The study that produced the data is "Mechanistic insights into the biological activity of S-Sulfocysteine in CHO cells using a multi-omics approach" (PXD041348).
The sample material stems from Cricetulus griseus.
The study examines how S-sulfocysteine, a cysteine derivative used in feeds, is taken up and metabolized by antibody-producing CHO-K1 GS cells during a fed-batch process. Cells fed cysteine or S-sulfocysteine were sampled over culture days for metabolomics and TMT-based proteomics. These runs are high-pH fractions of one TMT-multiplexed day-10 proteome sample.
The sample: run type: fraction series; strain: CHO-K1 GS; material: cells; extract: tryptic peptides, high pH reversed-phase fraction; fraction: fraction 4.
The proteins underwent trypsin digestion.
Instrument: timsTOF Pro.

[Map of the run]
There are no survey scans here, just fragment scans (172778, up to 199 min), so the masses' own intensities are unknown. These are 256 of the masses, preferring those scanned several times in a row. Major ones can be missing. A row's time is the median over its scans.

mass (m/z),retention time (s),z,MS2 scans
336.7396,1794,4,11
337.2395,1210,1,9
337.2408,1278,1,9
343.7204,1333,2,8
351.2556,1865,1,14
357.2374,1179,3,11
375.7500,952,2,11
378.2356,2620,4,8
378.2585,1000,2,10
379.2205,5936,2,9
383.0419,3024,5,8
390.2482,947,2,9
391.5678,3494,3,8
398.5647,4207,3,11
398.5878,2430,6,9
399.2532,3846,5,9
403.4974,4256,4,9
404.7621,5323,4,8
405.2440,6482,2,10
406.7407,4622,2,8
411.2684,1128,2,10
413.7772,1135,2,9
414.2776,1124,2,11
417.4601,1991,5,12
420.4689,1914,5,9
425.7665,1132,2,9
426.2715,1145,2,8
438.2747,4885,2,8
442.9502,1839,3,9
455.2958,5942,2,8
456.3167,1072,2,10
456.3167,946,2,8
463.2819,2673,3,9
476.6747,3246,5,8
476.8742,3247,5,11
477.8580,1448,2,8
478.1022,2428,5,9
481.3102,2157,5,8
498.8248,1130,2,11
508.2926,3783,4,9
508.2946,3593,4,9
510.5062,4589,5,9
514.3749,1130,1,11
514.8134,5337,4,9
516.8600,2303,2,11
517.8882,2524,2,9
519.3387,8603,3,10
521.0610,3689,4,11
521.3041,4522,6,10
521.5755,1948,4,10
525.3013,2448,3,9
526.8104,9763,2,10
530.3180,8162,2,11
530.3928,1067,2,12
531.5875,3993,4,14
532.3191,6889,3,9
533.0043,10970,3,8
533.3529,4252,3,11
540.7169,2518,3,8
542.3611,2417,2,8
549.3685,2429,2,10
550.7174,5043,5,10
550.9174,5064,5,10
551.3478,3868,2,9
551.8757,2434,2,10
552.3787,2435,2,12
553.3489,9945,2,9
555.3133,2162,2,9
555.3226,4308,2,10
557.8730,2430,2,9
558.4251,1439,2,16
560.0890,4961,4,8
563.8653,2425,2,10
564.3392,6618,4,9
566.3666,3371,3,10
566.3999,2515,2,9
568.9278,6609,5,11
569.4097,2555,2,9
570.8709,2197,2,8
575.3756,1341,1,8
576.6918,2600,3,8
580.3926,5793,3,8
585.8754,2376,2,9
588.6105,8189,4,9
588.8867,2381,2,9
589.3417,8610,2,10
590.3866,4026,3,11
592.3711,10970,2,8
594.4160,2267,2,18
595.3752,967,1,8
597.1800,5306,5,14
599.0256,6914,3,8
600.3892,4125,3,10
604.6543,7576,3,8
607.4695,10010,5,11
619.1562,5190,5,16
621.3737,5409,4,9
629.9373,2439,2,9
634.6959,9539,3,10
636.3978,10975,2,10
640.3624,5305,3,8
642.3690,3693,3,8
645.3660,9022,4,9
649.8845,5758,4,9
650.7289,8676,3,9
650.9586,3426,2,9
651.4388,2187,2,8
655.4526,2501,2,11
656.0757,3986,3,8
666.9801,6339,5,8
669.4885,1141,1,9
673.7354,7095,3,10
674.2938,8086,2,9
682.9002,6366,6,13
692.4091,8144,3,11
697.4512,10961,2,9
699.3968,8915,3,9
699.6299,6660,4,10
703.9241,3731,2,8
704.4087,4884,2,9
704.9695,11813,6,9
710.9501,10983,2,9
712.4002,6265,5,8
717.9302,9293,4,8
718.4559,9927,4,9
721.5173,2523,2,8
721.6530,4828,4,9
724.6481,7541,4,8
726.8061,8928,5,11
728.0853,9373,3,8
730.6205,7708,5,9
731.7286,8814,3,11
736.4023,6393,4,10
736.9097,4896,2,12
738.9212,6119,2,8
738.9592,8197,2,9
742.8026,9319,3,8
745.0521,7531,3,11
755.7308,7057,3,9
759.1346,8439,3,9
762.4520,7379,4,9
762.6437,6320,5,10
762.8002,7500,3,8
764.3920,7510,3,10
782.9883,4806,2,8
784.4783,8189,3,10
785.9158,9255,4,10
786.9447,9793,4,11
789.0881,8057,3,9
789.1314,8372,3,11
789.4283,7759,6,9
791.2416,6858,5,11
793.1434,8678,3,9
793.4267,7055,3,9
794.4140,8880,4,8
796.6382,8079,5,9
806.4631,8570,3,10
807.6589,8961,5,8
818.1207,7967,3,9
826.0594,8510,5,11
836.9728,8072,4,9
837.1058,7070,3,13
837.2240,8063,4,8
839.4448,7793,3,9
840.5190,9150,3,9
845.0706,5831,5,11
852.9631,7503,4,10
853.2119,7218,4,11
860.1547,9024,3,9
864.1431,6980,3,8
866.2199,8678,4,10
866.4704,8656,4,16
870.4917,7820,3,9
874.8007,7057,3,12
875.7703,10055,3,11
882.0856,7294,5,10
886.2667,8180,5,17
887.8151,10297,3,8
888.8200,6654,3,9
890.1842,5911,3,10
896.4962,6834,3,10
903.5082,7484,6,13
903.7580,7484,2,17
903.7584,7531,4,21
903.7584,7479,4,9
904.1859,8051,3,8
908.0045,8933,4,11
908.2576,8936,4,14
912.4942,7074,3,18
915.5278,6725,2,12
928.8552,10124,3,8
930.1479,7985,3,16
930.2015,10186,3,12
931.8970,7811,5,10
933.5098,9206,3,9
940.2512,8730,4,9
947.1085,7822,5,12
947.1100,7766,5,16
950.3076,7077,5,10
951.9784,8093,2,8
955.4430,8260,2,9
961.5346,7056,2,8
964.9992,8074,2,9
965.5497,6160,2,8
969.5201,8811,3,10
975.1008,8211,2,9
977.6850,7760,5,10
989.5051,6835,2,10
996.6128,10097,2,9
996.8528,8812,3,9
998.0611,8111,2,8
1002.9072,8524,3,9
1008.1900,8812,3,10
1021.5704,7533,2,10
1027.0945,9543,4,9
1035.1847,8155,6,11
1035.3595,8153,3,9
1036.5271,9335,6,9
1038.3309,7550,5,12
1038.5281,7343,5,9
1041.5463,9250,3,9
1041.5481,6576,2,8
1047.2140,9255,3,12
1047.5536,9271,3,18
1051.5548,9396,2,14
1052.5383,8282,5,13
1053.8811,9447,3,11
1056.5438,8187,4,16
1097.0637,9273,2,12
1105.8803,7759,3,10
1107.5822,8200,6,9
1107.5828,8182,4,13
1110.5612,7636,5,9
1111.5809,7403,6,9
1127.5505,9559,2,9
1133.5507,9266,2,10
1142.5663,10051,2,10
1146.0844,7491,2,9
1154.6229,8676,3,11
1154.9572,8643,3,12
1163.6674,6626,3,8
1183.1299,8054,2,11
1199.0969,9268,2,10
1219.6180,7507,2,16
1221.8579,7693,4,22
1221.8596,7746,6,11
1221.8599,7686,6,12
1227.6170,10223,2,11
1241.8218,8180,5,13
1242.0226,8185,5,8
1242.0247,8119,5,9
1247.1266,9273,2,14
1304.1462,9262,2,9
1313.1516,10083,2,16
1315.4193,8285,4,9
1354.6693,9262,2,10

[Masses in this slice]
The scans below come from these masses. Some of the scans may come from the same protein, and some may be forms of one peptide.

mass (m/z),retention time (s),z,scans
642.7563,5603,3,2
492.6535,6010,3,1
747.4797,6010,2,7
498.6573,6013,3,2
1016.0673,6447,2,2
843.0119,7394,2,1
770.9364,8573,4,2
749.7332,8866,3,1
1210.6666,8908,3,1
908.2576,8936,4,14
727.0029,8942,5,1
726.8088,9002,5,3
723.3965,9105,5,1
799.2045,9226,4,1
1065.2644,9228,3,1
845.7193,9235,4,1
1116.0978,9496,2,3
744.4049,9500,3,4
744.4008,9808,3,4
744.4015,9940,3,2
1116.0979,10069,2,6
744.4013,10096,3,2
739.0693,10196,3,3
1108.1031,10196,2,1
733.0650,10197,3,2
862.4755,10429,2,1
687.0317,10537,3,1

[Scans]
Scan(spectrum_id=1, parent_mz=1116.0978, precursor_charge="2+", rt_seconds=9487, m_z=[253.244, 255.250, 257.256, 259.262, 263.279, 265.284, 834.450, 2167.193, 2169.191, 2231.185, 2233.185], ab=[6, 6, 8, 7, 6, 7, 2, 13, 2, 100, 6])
Proposed peptide: [TMTpro]-LAM[Oxidation]QEFMILPVGASTFR, probability 30%; alternatively [TMTpro]-LAMQEFM[Oxidation]ILPVGASTFR, probability 25%
The site of the modification is ambiguous.
Assignments, taking the likeliest candidate: y8 (834.450); prec (2231.185)

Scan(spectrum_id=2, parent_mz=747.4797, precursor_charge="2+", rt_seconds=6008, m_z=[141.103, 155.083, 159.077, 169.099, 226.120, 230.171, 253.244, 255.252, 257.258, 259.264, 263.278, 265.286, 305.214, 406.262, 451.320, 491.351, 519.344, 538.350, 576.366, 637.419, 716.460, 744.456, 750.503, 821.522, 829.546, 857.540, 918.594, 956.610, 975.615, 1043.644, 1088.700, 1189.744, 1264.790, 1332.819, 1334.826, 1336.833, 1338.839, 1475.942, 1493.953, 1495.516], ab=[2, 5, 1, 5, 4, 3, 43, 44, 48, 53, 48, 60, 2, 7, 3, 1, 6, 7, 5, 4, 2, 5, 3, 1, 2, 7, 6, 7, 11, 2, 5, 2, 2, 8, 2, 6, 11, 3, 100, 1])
Proposed peptide: [TMTpro]-TIGPALVSK[TMTpro], probability 90%
Assignments: tag ion (305.214); b1 (406.262); y1 (451.320); a2 (491.351); b2 (519.344); y2 (538.350); b3 (576.366); y3 (637.419); a5 (716.460); b5 (744.456); y4 (750.503); a6 (829.546); b6 (857.540); y6 (918.594); b7 (956.610); y7 (975.615); b8 (1043.644); y8 (1088.700); prec (1493.953)

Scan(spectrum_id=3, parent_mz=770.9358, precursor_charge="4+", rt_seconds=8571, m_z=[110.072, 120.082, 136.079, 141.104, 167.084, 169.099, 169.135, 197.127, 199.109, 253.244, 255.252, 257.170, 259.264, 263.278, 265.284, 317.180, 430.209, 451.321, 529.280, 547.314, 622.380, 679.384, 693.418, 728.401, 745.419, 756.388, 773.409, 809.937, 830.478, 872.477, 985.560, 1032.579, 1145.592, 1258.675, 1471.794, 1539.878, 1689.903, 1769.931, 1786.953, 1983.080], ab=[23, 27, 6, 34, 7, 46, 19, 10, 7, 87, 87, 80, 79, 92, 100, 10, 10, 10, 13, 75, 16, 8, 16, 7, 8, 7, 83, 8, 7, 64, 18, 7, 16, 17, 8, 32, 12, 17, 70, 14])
Proposed peptide: [TMTpro]-AGNPEVILPVPAFNVINGGSHAGNK[TMTpro], probability 99%
Assignments: Imm-H (110.072); Imm-F (120.082); int. PV-28 (169.135); int. PV (197.127); int. PAFN (430.209); y1 (451.321); b3 (547.314); y3 (622.380); y11^2+ (679.384); y4 (693.418); a5 (745.419); b5-17 (756.388); b5 (773.409); y13^2+ (809.937); y5 (830.478); b6 (872.477); b7 (985.560); y9 (1145.592); y10 (1258.675); y12 (1471.794); y14 (1689.903); y15-17 (1769.931); y15 (1786.953); y17 (1983.080)

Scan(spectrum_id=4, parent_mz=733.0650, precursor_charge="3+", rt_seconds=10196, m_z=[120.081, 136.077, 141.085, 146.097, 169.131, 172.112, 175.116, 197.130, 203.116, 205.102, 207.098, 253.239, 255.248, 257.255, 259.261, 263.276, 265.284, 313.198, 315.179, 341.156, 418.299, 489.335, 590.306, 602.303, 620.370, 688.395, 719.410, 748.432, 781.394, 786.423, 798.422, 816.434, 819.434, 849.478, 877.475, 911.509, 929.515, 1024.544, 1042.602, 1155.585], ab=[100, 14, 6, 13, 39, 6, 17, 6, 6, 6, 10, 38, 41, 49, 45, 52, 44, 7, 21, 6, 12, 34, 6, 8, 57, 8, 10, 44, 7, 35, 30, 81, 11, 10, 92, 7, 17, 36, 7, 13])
Proposed peptide: [TMTpro]-LAMQEFMILPVGAST[Dehydrated]FR, probability 55%; alternatively [TMTpro]-LAMQEFMILPVGAS[Dehydrated]TFR, probability 30%
The site of the modification is ambiguous.
Assignments, taking the likeliest candidate: Imm-F (120.081); y1 (175.116); int. PV (197.130); y3^2+ (203.116); b1 (418.299); b2 (489.335); y6-18 (602.303); b3 (620.370); b4 (748.432); y8-18 (798.422); y8 (816.434); a5 (849.478); b5 (877.475); y9-18 (911.509); y9 (929.515); b6 (1024.544); y10 (1042.602); b7 (1155.585)

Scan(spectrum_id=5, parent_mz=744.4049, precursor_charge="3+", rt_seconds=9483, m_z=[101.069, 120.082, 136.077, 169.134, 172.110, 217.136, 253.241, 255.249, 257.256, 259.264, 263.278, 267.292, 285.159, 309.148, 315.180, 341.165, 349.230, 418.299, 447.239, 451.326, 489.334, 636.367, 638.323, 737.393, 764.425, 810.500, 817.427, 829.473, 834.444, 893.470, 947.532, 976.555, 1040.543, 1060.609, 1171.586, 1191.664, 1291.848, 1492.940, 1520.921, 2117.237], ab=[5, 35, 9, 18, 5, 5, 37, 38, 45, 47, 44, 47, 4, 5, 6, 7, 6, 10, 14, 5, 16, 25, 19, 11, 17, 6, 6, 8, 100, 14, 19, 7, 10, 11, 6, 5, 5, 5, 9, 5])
Proposed peptide: [TMTpro]-LAM[Oxidation]QEFMILPVGASTFR, probability 99%
Assignments: Imm-F (120.082); b1 (418.299); b2 (489.334); b3 (636.367); y6 (638.323); y7 (737.393); b4 (764.425); y8-17 (817.427); b5-64 (829.473); y8 (834.444); b5 (893.470); y9 (947.532); b6 (1040.543); y10 (1060.609); b7 (1171.586); y11 (1191.664)

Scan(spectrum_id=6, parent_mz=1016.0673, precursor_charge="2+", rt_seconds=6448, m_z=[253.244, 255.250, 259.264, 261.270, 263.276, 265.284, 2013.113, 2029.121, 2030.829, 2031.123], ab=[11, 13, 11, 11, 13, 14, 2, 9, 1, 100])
Proposed peptide: [TMTpro]-GNPTVEVDLYTSK[TMTpro], probability 60%
Assignments: prec (2031.123)

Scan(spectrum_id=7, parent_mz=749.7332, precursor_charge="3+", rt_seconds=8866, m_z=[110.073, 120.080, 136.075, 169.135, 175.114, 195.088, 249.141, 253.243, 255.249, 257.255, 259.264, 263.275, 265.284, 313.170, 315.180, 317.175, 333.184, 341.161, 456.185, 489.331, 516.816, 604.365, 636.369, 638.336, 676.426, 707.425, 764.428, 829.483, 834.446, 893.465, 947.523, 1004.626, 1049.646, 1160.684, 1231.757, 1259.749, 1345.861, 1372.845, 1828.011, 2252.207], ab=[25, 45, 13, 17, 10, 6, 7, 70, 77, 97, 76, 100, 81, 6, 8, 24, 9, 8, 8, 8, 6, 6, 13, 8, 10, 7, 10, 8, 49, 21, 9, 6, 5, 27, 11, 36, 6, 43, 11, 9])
Against scan 5, this peptide measures about 15.98 Da heavier. Shared peaks include scan 5's b2, b3, b4, b5, y6, y8 and y9.
Proposed peptide: [TMTpro]-LAM[Oxidation]QEFM[Oxidation]ILPVGASTFR, probability 90%
Assignments: Imm-F (120.080); b2 (489.331); b3 (636.369); y6 (638.336); b4 (764.428); y8 (834.446); b5 (893.465); y9 (947.523)

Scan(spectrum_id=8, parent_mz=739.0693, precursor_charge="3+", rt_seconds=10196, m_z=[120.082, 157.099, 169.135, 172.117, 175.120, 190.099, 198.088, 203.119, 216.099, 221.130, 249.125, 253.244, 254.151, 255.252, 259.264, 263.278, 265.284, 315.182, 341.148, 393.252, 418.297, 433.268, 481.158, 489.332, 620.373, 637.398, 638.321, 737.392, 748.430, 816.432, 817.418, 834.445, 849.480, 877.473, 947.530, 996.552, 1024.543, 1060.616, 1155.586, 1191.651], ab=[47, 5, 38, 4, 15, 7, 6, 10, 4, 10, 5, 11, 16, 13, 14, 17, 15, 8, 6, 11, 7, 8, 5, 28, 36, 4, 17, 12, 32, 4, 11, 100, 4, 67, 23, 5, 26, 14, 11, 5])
Compared with scan 5, this peptide measures about 16.01 Da lighter. Shared peaks include that scan's b1, b2, y6, y7, y8, y9, y10 and y11. Moved by the same mass: that scan's b3 to 620.373, b4 to 748.430, b5 to 877.473, b6 to 1024.543, b7 to 1155.586.
Proposed peptide: [TMTpro]-LAMQEFMILPVGASTFR, probability 99%
Assignments: Imm-F (120.082); y1 (175.120); int. GAS-18 (198.088); y3-18^2+ (203.119); int. GAS (216.099); int. TF-28 (221.130); int. TF (249.125); int. PVG (254.151); b1 (418.297); b2 (489.332); b3 (620.373); y6 (638.321); y7 (737.392); b4 (748.430); y8-18 (816.432); y8-17 (817.418); y8 (834.445); a5 (849.480); b5 (877.473); y9 (947.530); a6 (996.552); b6 (1024.543); y10 (1060.616); b7 (1155.586); y11 (1191.651)

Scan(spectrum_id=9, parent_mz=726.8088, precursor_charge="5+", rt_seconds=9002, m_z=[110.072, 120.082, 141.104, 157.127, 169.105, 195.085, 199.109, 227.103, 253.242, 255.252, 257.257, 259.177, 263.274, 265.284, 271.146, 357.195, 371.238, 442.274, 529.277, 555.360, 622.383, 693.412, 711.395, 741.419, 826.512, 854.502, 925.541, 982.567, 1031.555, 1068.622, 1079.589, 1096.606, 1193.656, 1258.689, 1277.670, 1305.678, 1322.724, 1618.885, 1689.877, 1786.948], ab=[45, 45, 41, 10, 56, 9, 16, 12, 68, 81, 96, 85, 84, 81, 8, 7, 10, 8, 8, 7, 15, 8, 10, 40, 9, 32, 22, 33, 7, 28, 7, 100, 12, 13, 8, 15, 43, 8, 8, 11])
Relative to scan 3, the neutral mass is about 549.29 Da heavier. The peaks in common include that scan's y3, y4, y10, y14 and y15. Moved by the same mass: scan 3's b3 to 1096.606 (b8 here), b5 to 1322.724 (b10 here).
Proposed peptide: [TMTpro]-HIADLAGNPEVILPVPAFNVINGGSHAGNK[TMTpro], probability 99%
Assignments: Imm-H (110.072); Imm-F (120.082); int. PE-28 (199.109); int. PE (227.103); b1 (442.274); int. PAFNV (529.277); b2 (555.360); y3 (622.383); y4 (693.412); b11^2+ (711.395); b4 (741.419); a5 (826.512); b5 (854.502); b6 (925.541); b7 (982.567); y8 (1031.555); b8-17 (1079.589); b8 (1096.606); b9 (1193.656); y10 (1258.689); b10-17 (1305.678); b10 (1322.724); y13 (1618.885); y14 (1689.877); y15 (1786.948)

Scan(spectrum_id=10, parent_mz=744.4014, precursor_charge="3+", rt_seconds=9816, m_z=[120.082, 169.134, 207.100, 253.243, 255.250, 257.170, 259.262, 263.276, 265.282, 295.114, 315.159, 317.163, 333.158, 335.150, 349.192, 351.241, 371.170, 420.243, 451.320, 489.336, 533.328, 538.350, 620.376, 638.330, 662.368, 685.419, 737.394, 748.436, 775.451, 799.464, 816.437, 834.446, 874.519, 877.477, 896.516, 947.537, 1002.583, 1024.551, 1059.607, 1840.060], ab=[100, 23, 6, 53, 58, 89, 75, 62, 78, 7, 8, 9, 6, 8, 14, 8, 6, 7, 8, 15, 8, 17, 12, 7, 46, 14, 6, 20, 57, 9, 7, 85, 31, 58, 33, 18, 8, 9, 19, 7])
Same precursor as scan 5, but 6 min later. A modification may sit on another residue here, which would move the fragments between the two sites. Shared peaks include that scan's b2, y6, y7, y8 and y9.
Proposed peptide: [TMTpro]-LAMQEFM[Oxidation]ILPVGASTFR, probability 99%
Assignments: Imm-F (120.082); b2 (489.336); b3 (620.376); y6 (638.330); y7 (737.394); b4 (748.436); y8-18 (816.437); y8 (834.446); b5 (877.477); y9 (947.537); b6 (1024.551)
Further peaks fit a co-eluting peptide: [TMTpro]-DLELVQGFMPNFSK[TMTpro] (3+), giving y1 (451.320); b2 (533.328); y2 (538.350); b3 (662.368); y3 (685.419); b4 (775.451); y4 (799.464); b5 (874.519); y5 (896.516); b6 (1002.583); b7 (1059.607)

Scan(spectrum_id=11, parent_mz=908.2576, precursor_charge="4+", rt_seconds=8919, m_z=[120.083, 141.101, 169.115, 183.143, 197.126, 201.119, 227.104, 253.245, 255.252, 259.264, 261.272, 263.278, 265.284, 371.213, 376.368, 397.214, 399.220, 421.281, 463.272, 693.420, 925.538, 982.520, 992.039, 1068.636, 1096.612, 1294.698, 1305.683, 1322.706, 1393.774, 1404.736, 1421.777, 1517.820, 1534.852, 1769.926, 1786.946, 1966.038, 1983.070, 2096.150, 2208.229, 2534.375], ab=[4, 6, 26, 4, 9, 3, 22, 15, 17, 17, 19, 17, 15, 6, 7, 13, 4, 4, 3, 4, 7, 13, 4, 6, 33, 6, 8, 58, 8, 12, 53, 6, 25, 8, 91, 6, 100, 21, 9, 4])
The same neutral mass as scan 9, at another charge. Recurring here: scan 9's b6, b8, b10, y4 and y15.
Proposed peptide: [TMTpro]-HIADLAGNPEVILPVPAFNVINGGSHAGNK[TMTpro], probability 90%
Assignments: Imm-F (120.083); int. PV (197.126); int. PE (227.104); b4^2+ (371.213); b6^2+ (463.272); y4 (693.420); b6 (925.538); y17^2+ (992.039); b8 (1096.612); a10 (1294.698); b10-17 (1305.683); b10 (1322.706); a11 (1393.774); b11-17 (1404.736); b11 (1421.777); b12-17 (1517.820); b12 (1534.852); y15-17 (1769.926); y15 (1786.946); y17-17 (1966.038); y17 (1983.070); y18 (2096.150); y22 (2534.375)

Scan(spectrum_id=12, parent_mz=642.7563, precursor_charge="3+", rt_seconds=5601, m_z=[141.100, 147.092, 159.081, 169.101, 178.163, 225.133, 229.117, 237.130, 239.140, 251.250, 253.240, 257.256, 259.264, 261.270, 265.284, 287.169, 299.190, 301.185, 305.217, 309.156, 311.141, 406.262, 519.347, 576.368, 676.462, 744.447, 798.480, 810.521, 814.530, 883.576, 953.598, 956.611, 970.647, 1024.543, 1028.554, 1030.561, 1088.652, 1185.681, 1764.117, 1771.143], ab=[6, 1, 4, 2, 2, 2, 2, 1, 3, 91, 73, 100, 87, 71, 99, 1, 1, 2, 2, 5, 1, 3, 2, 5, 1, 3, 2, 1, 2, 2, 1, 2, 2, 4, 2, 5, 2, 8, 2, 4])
Relative to scan 2, the neutral mass is about 432.30 Da heavier. Recurring here: scan 2's b1, b2, b3 and b7. Shifted by that mass: scan 2's y2 to 970.647 (y3 here).
Proposed peptide: [TMTpro]-TIGPALVSK[TMTpro]K[TMTpro], probability 90%
Assignments: tag ion (305.217); b1 (406.262); b2 (519.347); b3 (576.368); b7 (956.611); y3 (970.647)

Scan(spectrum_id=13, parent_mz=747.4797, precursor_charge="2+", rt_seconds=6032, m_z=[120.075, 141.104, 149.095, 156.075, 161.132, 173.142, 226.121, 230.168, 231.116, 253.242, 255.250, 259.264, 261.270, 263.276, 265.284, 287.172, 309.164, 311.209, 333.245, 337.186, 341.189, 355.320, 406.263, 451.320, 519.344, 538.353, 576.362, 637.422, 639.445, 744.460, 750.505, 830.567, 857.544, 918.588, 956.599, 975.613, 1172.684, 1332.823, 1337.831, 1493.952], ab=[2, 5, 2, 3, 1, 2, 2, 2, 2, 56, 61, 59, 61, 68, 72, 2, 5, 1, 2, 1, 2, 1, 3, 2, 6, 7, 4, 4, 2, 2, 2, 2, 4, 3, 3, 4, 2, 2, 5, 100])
Same precursor as scan 2 and at about the same time. Shared peaks include that scan's b6, b7, y1, y2, y3, y4, y6 and y7.
Proposed peptide: [TMTpro]-TIGPALVSK[TMTpro], probability 90%
Assignments: b1 (406.263); y1 (451.320); b2 (519.344); y2 (538.353); b3 (576.362); y3 (637.422); b5 (744.460); y4 (750.505); b6 (857.544); y6 (918.588); b7 (956.599); y7 (975.613); prec (1493.952)

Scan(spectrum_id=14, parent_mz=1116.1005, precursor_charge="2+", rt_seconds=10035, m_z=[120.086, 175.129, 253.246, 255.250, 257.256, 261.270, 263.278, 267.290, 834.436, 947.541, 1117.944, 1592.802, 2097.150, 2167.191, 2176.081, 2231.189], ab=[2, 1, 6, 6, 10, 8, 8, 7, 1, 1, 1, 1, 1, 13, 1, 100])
Proposed peptide: [TMTpro]-LAMQEFM[Oxidation]ILPVGASTFR, probability 30%; alternatively [TMTpro]-LAM[Oxidation]QEFMILPVGASTFR, probability 25%
The site of the modification is ambiguous.
Assignments, taking the likeliest candidate: y8 (834.436); y9 (947.541); prec (2231.189)

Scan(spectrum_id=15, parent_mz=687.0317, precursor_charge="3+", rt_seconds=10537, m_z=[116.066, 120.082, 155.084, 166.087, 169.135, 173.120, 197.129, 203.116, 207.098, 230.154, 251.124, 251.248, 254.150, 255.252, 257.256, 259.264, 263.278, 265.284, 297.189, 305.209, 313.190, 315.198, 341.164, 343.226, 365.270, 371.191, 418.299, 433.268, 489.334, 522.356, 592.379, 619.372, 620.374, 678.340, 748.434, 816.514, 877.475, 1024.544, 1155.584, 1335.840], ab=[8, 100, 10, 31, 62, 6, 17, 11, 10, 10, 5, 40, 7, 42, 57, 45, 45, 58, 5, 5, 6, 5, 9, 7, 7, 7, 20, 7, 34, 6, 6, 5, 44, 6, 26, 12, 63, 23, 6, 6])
Relative to scan 8, this peptide measures about 156.11 Da lighter. The peaks in common include that scan's b1, b2, b3, b4, b5, b6 and b7. Shifted by that mass: scan 8's y8 to 678.340 (y7 here).
Proposed peptide: [TMTpro]-LAMQEFMILPVGASTF, probability 99%
Assignments: Imm-F (120.082); y1 (166.087); int. PV-28 (169.135); int. PV (197.129); int. PVG (254.150); b1 (418.299); b2 (489.334); a3 (592.379); b3 (620.374); y7 (678.340); b4 (748.434); b5 (877.475); b6 (1024.544); b7 (1155.584)

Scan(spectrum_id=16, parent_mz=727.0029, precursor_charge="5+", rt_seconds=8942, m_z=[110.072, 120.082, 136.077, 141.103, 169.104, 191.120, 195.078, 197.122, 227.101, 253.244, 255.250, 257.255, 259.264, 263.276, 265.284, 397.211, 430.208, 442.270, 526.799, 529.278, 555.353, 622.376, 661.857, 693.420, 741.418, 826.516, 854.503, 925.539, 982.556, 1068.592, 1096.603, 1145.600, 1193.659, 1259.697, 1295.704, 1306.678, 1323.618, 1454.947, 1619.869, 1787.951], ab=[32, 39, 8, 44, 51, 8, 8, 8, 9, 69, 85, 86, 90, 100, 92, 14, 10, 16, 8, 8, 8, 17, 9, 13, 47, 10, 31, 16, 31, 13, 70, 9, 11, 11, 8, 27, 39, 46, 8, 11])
Against scan 9, this peptide measures about 0.97 Da heavier. The peaks in common include scan 9's b4, b5, b6, b7, b8, b9, y3 and y4. Moved by the same mass: scan 9's y13 to 1619.869, y15 to 1787.951.
Proposed peptide: [TMTpro]-HIADLAGNPEVILPVPAFN[Deamidated]VINGGSHAGNK[TMTpro], probability 55%; alternatively [TMTpro]-HIADLAGNPEVILPVPAFNVIN[Deamidated]GGSHAGNK[TMTpro], probability 15%; alternatively [TMTpro]-HIADLAGNPEVILPVPAFNVINGGSHAGNK[TMTpro] picked at isotope +1, probability 10%
Assignments, taking the likeliest candidate: Imm-H (110.072); Imm-F (120.082); b1 (442.270); b2 (555.353); y3 (622.376); b10^2+ (661.857); y4 (693.420); b4 (741.418); b5 (854.503); b6 (925.539); b7 (982.556); b8 (1096.603); y9 (1145.600); b9 (1193.659); y22-17^2+ (1259.697); y13 (1619.869); y15 (1787.951)

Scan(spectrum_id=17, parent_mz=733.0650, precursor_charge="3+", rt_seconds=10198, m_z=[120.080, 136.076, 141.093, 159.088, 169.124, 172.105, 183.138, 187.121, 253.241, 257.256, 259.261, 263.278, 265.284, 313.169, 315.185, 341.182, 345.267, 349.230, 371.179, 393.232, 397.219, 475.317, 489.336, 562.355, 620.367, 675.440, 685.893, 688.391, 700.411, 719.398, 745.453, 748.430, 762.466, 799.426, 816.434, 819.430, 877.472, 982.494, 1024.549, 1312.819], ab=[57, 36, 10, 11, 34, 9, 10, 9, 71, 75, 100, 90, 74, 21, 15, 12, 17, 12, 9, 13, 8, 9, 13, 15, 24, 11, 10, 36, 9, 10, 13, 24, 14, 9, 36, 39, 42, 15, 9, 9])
Proposed peptide: [TMTpro]-LAMQEFMILPVGAST[Dehydrated]FR, probability 25%; alternatively [TMTpro]-LAMQEFMILPVGAS[Dehydrated]TFR, probability 15%
The site of the modification is ambiguous.
Assignments, taking the likeliest candidate: Imm-F (120.080); b2 (489.336); b3 (620.367); b4 (748.430); y8 (816.434); b5 (877.472); b6 (1024.549)

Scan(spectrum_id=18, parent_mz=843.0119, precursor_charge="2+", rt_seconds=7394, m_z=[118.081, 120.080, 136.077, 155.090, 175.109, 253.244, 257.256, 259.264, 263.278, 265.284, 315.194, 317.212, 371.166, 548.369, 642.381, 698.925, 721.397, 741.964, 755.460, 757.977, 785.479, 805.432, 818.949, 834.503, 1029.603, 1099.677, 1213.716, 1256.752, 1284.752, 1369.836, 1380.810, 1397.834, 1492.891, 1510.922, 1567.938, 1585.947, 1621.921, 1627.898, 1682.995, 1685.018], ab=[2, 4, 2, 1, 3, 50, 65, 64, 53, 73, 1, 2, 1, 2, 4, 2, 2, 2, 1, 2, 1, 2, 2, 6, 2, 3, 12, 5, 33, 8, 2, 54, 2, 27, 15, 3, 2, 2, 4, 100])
Proposed peptide: [TMTpro]-SK[TMTpro]FGANAILGV, probability 99%
Assignments: Imm-F (120.080); y2 (175.109); prec-17^2+ (834.503); b5 (1099.677); b6 (1213.716); a7 (1256.752); b7 (1284.752); a8 (1369.836); b8-17 (1380.810); b8 (1397.834); b9-18 (1492.891); b9 (1510.922); b10 (1567.938); prec (1685.018)

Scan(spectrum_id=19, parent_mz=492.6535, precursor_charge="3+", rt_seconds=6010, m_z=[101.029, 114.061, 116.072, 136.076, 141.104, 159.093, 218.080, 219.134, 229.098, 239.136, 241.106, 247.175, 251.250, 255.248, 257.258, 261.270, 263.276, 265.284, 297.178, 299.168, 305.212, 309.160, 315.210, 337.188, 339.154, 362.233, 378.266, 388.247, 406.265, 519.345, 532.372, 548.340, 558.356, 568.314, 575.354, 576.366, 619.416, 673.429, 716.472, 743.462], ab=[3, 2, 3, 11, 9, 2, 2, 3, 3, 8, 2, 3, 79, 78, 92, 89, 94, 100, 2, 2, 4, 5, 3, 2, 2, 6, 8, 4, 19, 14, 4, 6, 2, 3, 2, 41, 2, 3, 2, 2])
Proposed peptide: [TMTpro]-TIGPALVS[Dehydrated]K[TMTpro], probability 40%
Assignments: a1 (378.266); b1 (406.265); b2 (519.345); b3-18 (558.356); b3 (576.366); y3 (619.416); b4 (673.429)

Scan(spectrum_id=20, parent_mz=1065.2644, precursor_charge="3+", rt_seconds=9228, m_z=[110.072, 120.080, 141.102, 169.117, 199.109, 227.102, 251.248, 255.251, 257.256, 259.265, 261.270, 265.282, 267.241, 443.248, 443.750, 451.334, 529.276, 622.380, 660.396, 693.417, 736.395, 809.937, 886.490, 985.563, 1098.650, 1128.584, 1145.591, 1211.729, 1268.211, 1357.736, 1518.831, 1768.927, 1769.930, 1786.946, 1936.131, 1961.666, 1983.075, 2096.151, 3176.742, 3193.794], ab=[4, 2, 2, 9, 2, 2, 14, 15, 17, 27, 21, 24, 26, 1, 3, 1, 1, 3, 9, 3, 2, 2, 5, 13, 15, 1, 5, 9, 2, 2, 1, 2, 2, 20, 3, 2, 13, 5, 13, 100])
Compared with scan 3, the neutral mass is about 113.06 Da heavier. Recurring here: scan 3's y3, y4, y9, y13^2+, y15 and y17.
Proposed peptide: [TMTpro]-LAGNPEVILPVPAFNVINGGSHAGNK[TMTpro], probability 99%
Assignments: Imm-H (110.072); Imm-F (120.080); int. PAFNV (529.276); y3 (622.380); b4 (660.396); y4 (693.417); y12^2+ (736.395); y13^2+ (809.937); b6 (886.490); b7 (985.563); b8 (1098.650); y9-17 (1128.584); y9 (1145.591); b9 (1211.729); y11 (1357.736); y15-18 (1768.927); y15-17 (1769.930); y15 (1786.946); b16 (1936.131); y17 (1983.075); y18 (2096.151); prec (3193.794)

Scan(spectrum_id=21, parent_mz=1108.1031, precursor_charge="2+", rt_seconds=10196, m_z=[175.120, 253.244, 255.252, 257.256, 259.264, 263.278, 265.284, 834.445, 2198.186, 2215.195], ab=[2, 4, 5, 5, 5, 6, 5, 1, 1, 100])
Proposed peptide: [TMTpro]-LAMQEFMILPVGASTFR, probability 60%
Assignments: y1 (175.120); y8 (834.445); prec (2215.195)

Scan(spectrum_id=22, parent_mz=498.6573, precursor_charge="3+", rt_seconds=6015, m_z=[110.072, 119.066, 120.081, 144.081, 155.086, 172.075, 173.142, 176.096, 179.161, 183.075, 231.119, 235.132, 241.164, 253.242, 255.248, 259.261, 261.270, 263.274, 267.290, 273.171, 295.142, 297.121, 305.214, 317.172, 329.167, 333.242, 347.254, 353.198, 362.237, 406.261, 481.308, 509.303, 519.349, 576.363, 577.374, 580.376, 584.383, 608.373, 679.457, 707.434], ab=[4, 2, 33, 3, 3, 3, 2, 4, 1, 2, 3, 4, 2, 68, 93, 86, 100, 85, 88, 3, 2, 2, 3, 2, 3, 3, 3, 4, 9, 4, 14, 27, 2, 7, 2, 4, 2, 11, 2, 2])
The same neutral mass as scan 2, in a different charge state and at about the same time. The peaks in common include scan 2's b1, b2 and b3.
Proposed peptide: [TMTpro]-TIGPALVSK[TMTpro], probability 80%
Assignments: tag ion (305.214); b1 (406.261); b2 (519.349); b3 (576.363)

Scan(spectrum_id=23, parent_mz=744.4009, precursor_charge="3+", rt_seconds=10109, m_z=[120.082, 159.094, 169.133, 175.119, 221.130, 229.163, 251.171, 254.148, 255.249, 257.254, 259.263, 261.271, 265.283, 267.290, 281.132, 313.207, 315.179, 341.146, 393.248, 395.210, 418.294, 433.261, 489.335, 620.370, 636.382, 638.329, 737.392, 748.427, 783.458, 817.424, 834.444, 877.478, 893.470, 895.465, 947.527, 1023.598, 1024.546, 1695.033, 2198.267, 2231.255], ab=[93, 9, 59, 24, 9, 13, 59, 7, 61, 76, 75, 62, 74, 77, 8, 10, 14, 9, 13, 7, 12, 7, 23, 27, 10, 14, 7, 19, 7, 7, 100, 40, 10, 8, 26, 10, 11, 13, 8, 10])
The same precursor as scan 10, but 5 min later. The peaks in common include that scan's b3, b4, b5, b6, y6, y7, y8 and y9.
Proposed peptide: [TMTpro]-LAMQEFM[Oxidation]ILPVGASTFR, probability 99%
Assignments: Imm-F (120.082); y1 (175.119); int. PVG (254.148); b1 (418.294); b2 (489.335); b3 (620.370); y6 (638.329); y7 (737.392); b4 (748.427); y8-17 (817.424); y8 (834.444); b5 (877.478); y9 (947.527); b6 (1024.546)

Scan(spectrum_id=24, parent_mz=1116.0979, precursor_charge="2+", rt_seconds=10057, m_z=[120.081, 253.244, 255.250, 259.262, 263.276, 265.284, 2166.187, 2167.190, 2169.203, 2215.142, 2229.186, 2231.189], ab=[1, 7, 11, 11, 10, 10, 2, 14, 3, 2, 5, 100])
Proposed peptide: [TMTpro]-LAM[Oxidation]QEFMILPVGASTFR, probability 30%; alternatively [TMTpro]-LAMQEFM[Oxidation]ILPVGASTFR, probability 25%
The site of the modification is ambiguous.
Assignments, taking the likeliest candidate: Imm-F (120.081); prec (2231.189)

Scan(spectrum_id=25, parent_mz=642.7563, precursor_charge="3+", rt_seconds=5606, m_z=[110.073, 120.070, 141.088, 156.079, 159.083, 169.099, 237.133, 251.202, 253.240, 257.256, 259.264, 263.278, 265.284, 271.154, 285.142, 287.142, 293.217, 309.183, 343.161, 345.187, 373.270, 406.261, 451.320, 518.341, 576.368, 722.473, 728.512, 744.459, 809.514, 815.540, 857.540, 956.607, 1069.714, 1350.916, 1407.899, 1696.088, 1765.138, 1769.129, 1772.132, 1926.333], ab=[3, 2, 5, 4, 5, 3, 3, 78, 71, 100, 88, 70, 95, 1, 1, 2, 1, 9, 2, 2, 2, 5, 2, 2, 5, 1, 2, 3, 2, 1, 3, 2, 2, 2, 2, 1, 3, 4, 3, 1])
Same precursor as scan 12 and at about the same time. Shared peaks include that scan's b1, b3 and b7.
Proposed peptide: [TMTpro]-TIGPALVSK[TMTpro]K[TMTpro], probability 90%
Assignments: b1 (406.261); y1 (451.320); b3 (576.368); b5 (744.459); b6 (857.540); b7 (956.607); y4 (1069.714); y8 (1407.899)

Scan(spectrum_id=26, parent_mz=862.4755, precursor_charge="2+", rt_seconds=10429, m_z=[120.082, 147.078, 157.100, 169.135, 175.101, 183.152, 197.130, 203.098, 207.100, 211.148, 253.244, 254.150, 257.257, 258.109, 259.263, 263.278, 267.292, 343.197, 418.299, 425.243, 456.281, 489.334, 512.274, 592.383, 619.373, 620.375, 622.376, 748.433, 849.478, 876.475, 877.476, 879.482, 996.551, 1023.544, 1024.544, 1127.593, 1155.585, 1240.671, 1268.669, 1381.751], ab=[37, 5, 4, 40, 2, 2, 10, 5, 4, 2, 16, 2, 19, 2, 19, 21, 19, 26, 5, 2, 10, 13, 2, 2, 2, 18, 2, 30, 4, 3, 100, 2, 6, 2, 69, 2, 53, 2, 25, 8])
Compared with scan 15, the neutral mass is about 335.14 Da lighter. Recurring here: scan 15's b1, b2, b3, b4, b5, b6 and b7. Shifted by that mass: that scan's y7 to 343.197 (y4 here).
Proposed peptide: [TMTpro]-LAMQEFMILPVGA, probability 99%
Assignments: Imm-F (120.082); y2 (147.078); int. PV-28 (169.135); int. PV (197.130); int. PVG (254.150); int. QE (258.109); y4 (343.197); b1 (418.299); y5 (456.281); b2 (489.334); a3 (592.383); b3 (620.375); b4 (748.433); a5 (849.478); b5 (877.476); a6 (996.551); b6 (1024.544); a7 (1127.593); b7 (1155.585); a8 (1240.671); b8 (1268.669); b9 (1381.751)

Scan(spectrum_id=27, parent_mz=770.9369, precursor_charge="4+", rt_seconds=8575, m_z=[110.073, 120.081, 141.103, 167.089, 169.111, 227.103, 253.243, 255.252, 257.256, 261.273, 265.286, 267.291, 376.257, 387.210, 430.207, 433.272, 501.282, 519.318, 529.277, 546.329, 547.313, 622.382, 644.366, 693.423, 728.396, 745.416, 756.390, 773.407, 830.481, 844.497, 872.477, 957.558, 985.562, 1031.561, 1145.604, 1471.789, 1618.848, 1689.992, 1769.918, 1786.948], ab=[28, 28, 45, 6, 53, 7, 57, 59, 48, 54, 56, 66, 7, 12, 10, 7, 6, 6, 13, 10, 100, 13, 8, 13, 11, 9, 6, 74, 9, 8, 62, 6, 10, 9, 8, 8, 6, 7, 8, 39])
The same precursor as scan 3 and at about the same time. Recurring here: that scan's b6, b7, y3, y4, y5, y9, y12 and y15.
Proposed peptide: [TMTpro]-AGNPEVILPVPAFNVINGGSHAGNK[TMTpro], probability 99%
Assignments: Imm-H (110.073); Imm-F (120.081); int. PE (227.103); b1 (376.257); int. PAFN (430.207); b2 (433.272); a3 (519.318); int. PAFNV (529.277); b3 (547.313); y3 (622.382); b4 (644.366); y4 (693.423); a5 (745.416); b5-17 (756.390); b5 (773.407); y5 (830.481); b6 (872.477); b7 (985.562); y8 (1031.561); y9 (1145.604); y12 (1471.789); y13 (1618.848); y15-17 (1769.918); y15 (1786.948)

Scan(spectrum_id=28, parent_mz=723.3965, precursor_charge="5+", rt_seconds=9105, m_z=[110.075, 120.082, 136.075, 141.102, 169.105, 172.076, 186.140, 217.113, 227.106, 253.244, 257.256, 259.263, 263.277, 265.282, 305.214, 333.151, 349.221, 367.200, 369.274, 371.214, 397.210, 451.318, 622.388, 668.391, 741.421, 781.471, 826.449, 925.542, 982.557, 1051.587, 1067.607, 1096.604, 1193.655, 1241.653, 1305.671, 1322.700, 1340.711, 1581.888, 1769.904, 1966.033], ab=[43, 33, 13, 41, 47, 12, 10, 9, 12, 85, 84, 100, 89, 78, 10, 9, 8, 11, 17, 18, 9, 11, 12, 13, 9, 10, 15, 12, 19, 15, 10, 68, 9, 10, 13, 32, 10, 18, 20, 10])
Proposed peptide: [TMTpro]-HIADLAGNPEVILPVPAFNVIN[Ammonia-loss]GGSHAGNK[TMTpro], probability 30%
Assignments: Imm-F (120.082); tag ion (305.214); b4^2+ (371.214); y1 (451.318); y3 (622.388); b4 (741.421); b6 (925.542); b7 (982.557); b8 (1096.604); b9 (1193.655); y10 (1241.653); b10-17 (1305.671); b10 (1322.700); y11 (1340.711); y15 (1769.904); y17 (1966.033)

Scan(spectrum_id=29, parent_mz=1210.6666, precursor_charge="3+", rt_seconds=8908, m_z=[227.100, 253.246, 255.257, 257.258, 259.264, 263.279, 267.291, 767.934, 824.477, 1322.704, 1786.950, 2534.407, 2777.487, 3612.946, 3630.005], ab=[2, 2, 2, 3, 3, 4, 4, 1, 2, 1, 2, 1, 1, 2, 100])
The same neutral mass as scan 11, in a different charge state and at about the same time. The peaks in common include scan 11's b10, y15 and y22.
Proposed peptide: [TMTpro]-HIADLAGNPEVILPVPAFNVINGGSHAGNK[TMTpro], probability 60%
Assignments: b12^2+ (767.934); b13^2+ (824.477); b10 (1322.704); y15 (1786.950); y22 (2534.407); prec (3630.005)

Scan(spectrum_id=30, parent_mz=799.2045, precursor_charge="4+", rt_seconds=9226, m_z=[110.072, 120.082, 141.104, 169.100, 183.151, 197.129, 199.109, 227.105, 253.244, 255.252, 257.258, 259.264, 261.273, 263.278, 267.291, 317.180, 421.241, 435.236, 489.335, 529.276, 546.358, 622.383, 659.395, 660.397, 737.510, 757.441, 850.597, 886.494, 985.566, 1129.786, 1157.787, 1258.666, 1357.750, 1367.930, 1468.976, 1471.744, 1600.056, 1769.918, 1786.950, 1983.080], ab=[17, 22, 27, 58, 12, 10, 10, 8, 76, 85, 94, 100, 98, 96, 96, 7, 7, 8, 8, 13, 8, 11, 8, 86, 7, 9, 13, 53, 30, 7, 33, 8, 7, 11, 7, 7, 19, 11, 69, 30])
Same neutral mass as scan 20, in a different charge state and at about the same time. Recurring here: scan 20's b4, b6, b7, y3, y11, y15 and y17.
Proposed peptide: [TMTpro]-LAGNPEVILPVPAFNVINGGSHAGNK[TMTpro], probability 90%
Assignments: Imm-H (110.072); Imm-F (120.082); b2 (489.335); int. PAFNV (529.276); b3 (546.358); y3 (622.383); b4 (660.397); b5 (757.441); b6 (886.494); b7 (985.566); y10 (1258.666); y11 (1357.750); y15-17 (1769.918); y15 (1786.950); y17 (1983.080)

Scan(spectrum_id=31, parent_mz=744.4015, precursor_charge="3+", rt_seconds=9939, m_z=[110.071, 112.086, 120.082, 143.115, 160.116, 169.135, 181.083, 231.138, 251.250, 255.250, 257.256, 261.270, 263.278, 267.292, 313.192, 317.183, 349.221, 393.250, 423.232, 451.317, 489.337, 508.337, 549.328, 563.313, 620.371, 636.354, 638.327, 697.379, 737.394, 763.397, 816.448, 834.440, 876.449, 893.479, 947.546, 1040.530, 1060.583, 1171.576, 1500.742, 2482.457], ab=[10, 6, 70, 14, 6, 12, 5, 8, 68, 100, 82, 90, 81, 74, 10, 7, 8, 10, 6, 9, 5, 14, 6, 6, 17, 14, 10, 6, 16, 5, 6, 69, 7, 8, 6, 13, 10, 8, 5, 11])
The same precursor as scan 10, but 2 min later. A modification may sit on another residue here, which would move the fragments between the two sites. The peaks in common include scan 10's b2, y6, y7, y8 and y9.
Proposed peptide: [TMTpro]-LAM[Oxidation]QEFMILPVGASTFR, probability 98%
Assignments: Imm-R-17 (112.086); Imm-F (120.082); y3 (423.232); b2 (489.337); y6 (638.327); y7 (737.394); y8-18 (816.448); y8 (834.440); b5-17 (876.449); b5 (893.479); y9 (947.546); b6 (1040.530); b7 (1171.576)

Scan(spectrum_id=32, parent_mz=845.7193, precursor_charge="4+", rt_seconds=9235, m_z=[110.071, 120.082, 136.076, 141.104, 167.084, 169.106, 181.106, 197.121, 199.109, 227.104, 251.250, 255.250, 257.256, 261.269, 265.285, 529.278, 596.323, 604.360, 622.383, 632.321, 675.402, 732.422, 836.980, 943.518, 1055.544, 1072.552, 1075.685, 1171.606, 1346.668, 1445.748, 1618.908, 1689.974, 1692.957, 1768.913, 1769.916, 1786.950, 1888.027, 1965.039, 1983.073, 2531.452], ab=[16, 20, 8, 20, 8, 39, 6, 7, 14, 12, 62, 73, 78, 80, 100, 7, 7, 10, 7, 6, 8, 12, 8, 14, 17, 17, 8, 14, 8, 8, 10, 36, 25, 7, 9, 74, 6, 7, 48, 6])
Against scan 30, this peptide measures about 186.06 Da heavier. Shared peaks include scan 30's y3, y15 and y17. Moved by the same mass: that scan's b2 to 675.402 (b4 here), b3 to 732.422 (b5 here), b5 to 943.518 (b7 here), b6 to 1072.552 (b8 here).
Proposed peptide: [TMTpro]-ADLAGNPEVILPVPAFNVINGGSHAGNK[TMTpro], probability 85%
Assignments: Imm-H (110.071); Imm-F (120.082); int. PAFNV (529.278); y15^3+ (596.323); b3 (604.360); y3 (622.383); b4 (675.402); b5 (732.422); b7 (943.518); b8-17 (1055.544); b8 (1072.552); y15-17 (1769.916); y15 (1786.950); y17-18 (1965.039); y17 (1983.073)

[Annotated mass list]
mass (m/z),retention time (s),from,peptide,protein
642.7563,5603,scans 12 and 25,[TMTpro]-TIGPALVSK[TMTpro]K[TMTpro],phosphopyruvate hydratase (A0A9J7JD91)
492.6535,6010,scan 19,[TMTpro]-TIGPALVS[Dehydrated]K[TMTpro] (only a guess),"phosphopyruvate hydratase (A0A9J7JD91), if the peptide is right"
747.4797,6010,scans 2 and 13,[TMTpro]-TIGPALVSK[TMTpro],phosphopyruvate hydratase (A0A9J7JD91)
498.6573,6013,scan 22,[TMTpro]-TIGPALVSK[TMTpro] (uncertain),"phosphopyruvate hydratase (A0A9J7JD91), if the peptide is right"
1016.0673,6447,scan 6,[TMTpro]-GNPTVEVDLYTSK[TMTpro] (uncertain),"phosphopyruvate hydratase (A0A9J7JD91), if the peptide is right"
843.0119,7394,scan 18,[TMTpro]-SK[TMTpro]FGANAILGV,phosphopyruvate hydratase (A0A9J7JD91)
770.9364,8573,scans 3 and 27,[TMTpro]-AGNPEVILPVPAFNVINGGSHAGNK[TMTpro],phosphopyruvate hydratase (A0A9J7JD91)
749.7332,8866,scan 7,[TMTpro]-LAM[Oxidation]QEFM[Oxidation]ILPVGASTFR,phosphopyruvate hydratase (A0A9J7JD91)
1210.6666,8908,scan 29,[TMTpro]-HIADLAGNPEVILPVPAFNVINGGSHAGNK[TMTpro] (uncertain),"phosphopyruvate hydratase (A0A9J7JD91), if the peptide is right"
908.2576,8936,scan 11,[TMTpro]-HIADLAGNPEVILPVPAFNVINGGSHAGNK[TMTpro],phosphopyruvate hydratase (A0A9J7JD91)
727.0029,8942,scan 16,[TMTpro]-HIADLAGNPEVILPVPAFN[Deamidated]VINGGSHAGNK[TMTpro] (uncertain),"phosphopyruvate hydratase (A0A9J7JD91), if the peptide is right"
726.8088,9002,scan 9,[TMTpro]-HIADLAGNPEVILPVPAFNVINGGSHAGNK[TMTpro],phosphopyruvate hydratase (A0A9J7JD91)
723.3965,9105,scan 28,[TMTpro]-HIADLAGNPEVILPVPAFNVIN[Ammonia-loss]GGSHAGNK[TMTpro] (only a guess),"phosphopyruvate hydratase (A0A9J7JD91), if the peptide is right"
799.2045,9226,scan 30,[TMTpro]-LAGNPEVILPVPAFNVINGGSHAGNK[TMTpro],phosphopyruvate hydratase (A0A9J7JD91)
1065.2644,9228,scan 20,[TMTpro]-LAGNPEVILPVPAFNVINGGSHAGNK[TMTpro],phosphopyruvate hydratase (A0A9J7JD91)
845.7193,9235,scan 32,[TMTpro]-ADLAGNPEVILPVPAFNVINGGSHAGNK[TMTpro],phosphopyruvate hydratase (A0A9J7JD91)
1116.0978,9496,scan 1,[TMTpro]-LAM[Oxidation]QEFMILPVGASTFR (only a guess),"phosphopyruvate hydratase (A0A9J7JD91), if the peptide is right"
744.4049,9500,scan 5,[TMTpro]-LAM[Oxidation]QEFMILPVGASTFR,phosphopyruvate hydratase (A0A9J7JD91)
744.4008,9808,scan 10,[TMTpro]-LAMQEFM[Oxidation]ILPVGASTFR,phosphopyruvate hydratase (A0A9J7JD91)
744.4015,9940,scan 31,[TMTpro]-LAM[Oxidation]QEFMILPVGASTFR,phosphopyruvate hydratase (A0A9J7JD91)
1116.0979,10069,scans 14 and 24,[TMTpro]-LAM[Oxidation]QEFMILPVGASTFR (only a guess),"phosphopyruvate hydratase (A0A9J7JD91), if the peptide is right"
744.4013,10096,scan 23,[TMTpro]-LAMQEFM[Oxidation]ILPVGASTFR,phosphopyruvate hydratase (A0A9J7JD91)
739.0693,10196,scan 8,[TMTpro]-LAMQEFMILPVGASTFR,phosphopyruvate hydratase (A0A9J7JD91)
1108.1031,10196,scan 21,[TMTpro]-LAMQEFMILPVGASTFR (uncertain),"phosphopyruvate hydratase (A0A9J7JD91), if the peptide is right"
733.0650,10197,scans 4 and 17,[TMTpro]-LAMQEFMILPVGAST[Dehydrated]FR (site uncertain),phosphopyruvate hydratase (A0A9J7JD91)
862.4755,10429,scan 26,[TMTpro]-LAMQEFMILPVGA,phosphopyruvate hydratase (A0A9J7JD91)
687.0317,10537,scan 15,[TMTpro]-LAMQEFMILPVGASTF,phosphopyruvate hydratase (A0A9J7JD91)

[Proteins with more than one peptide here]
- Scans 2, 3, 4, 5, 7, 8, 9, 10, 11, 12, 13, 15, 18, 20, 23, 25, 26, 27, 30, 31 and 32: 10 peptides of phosphopyruvate hydratase (LOC113830659, A0A9J7JD91). These scans cover residues 72-81, 104-114 and 133-179 of its 434 residues. Scans 1, 6, 14, 16, 17, 19, 21, 22, 24, 28 and 29 may belong here too.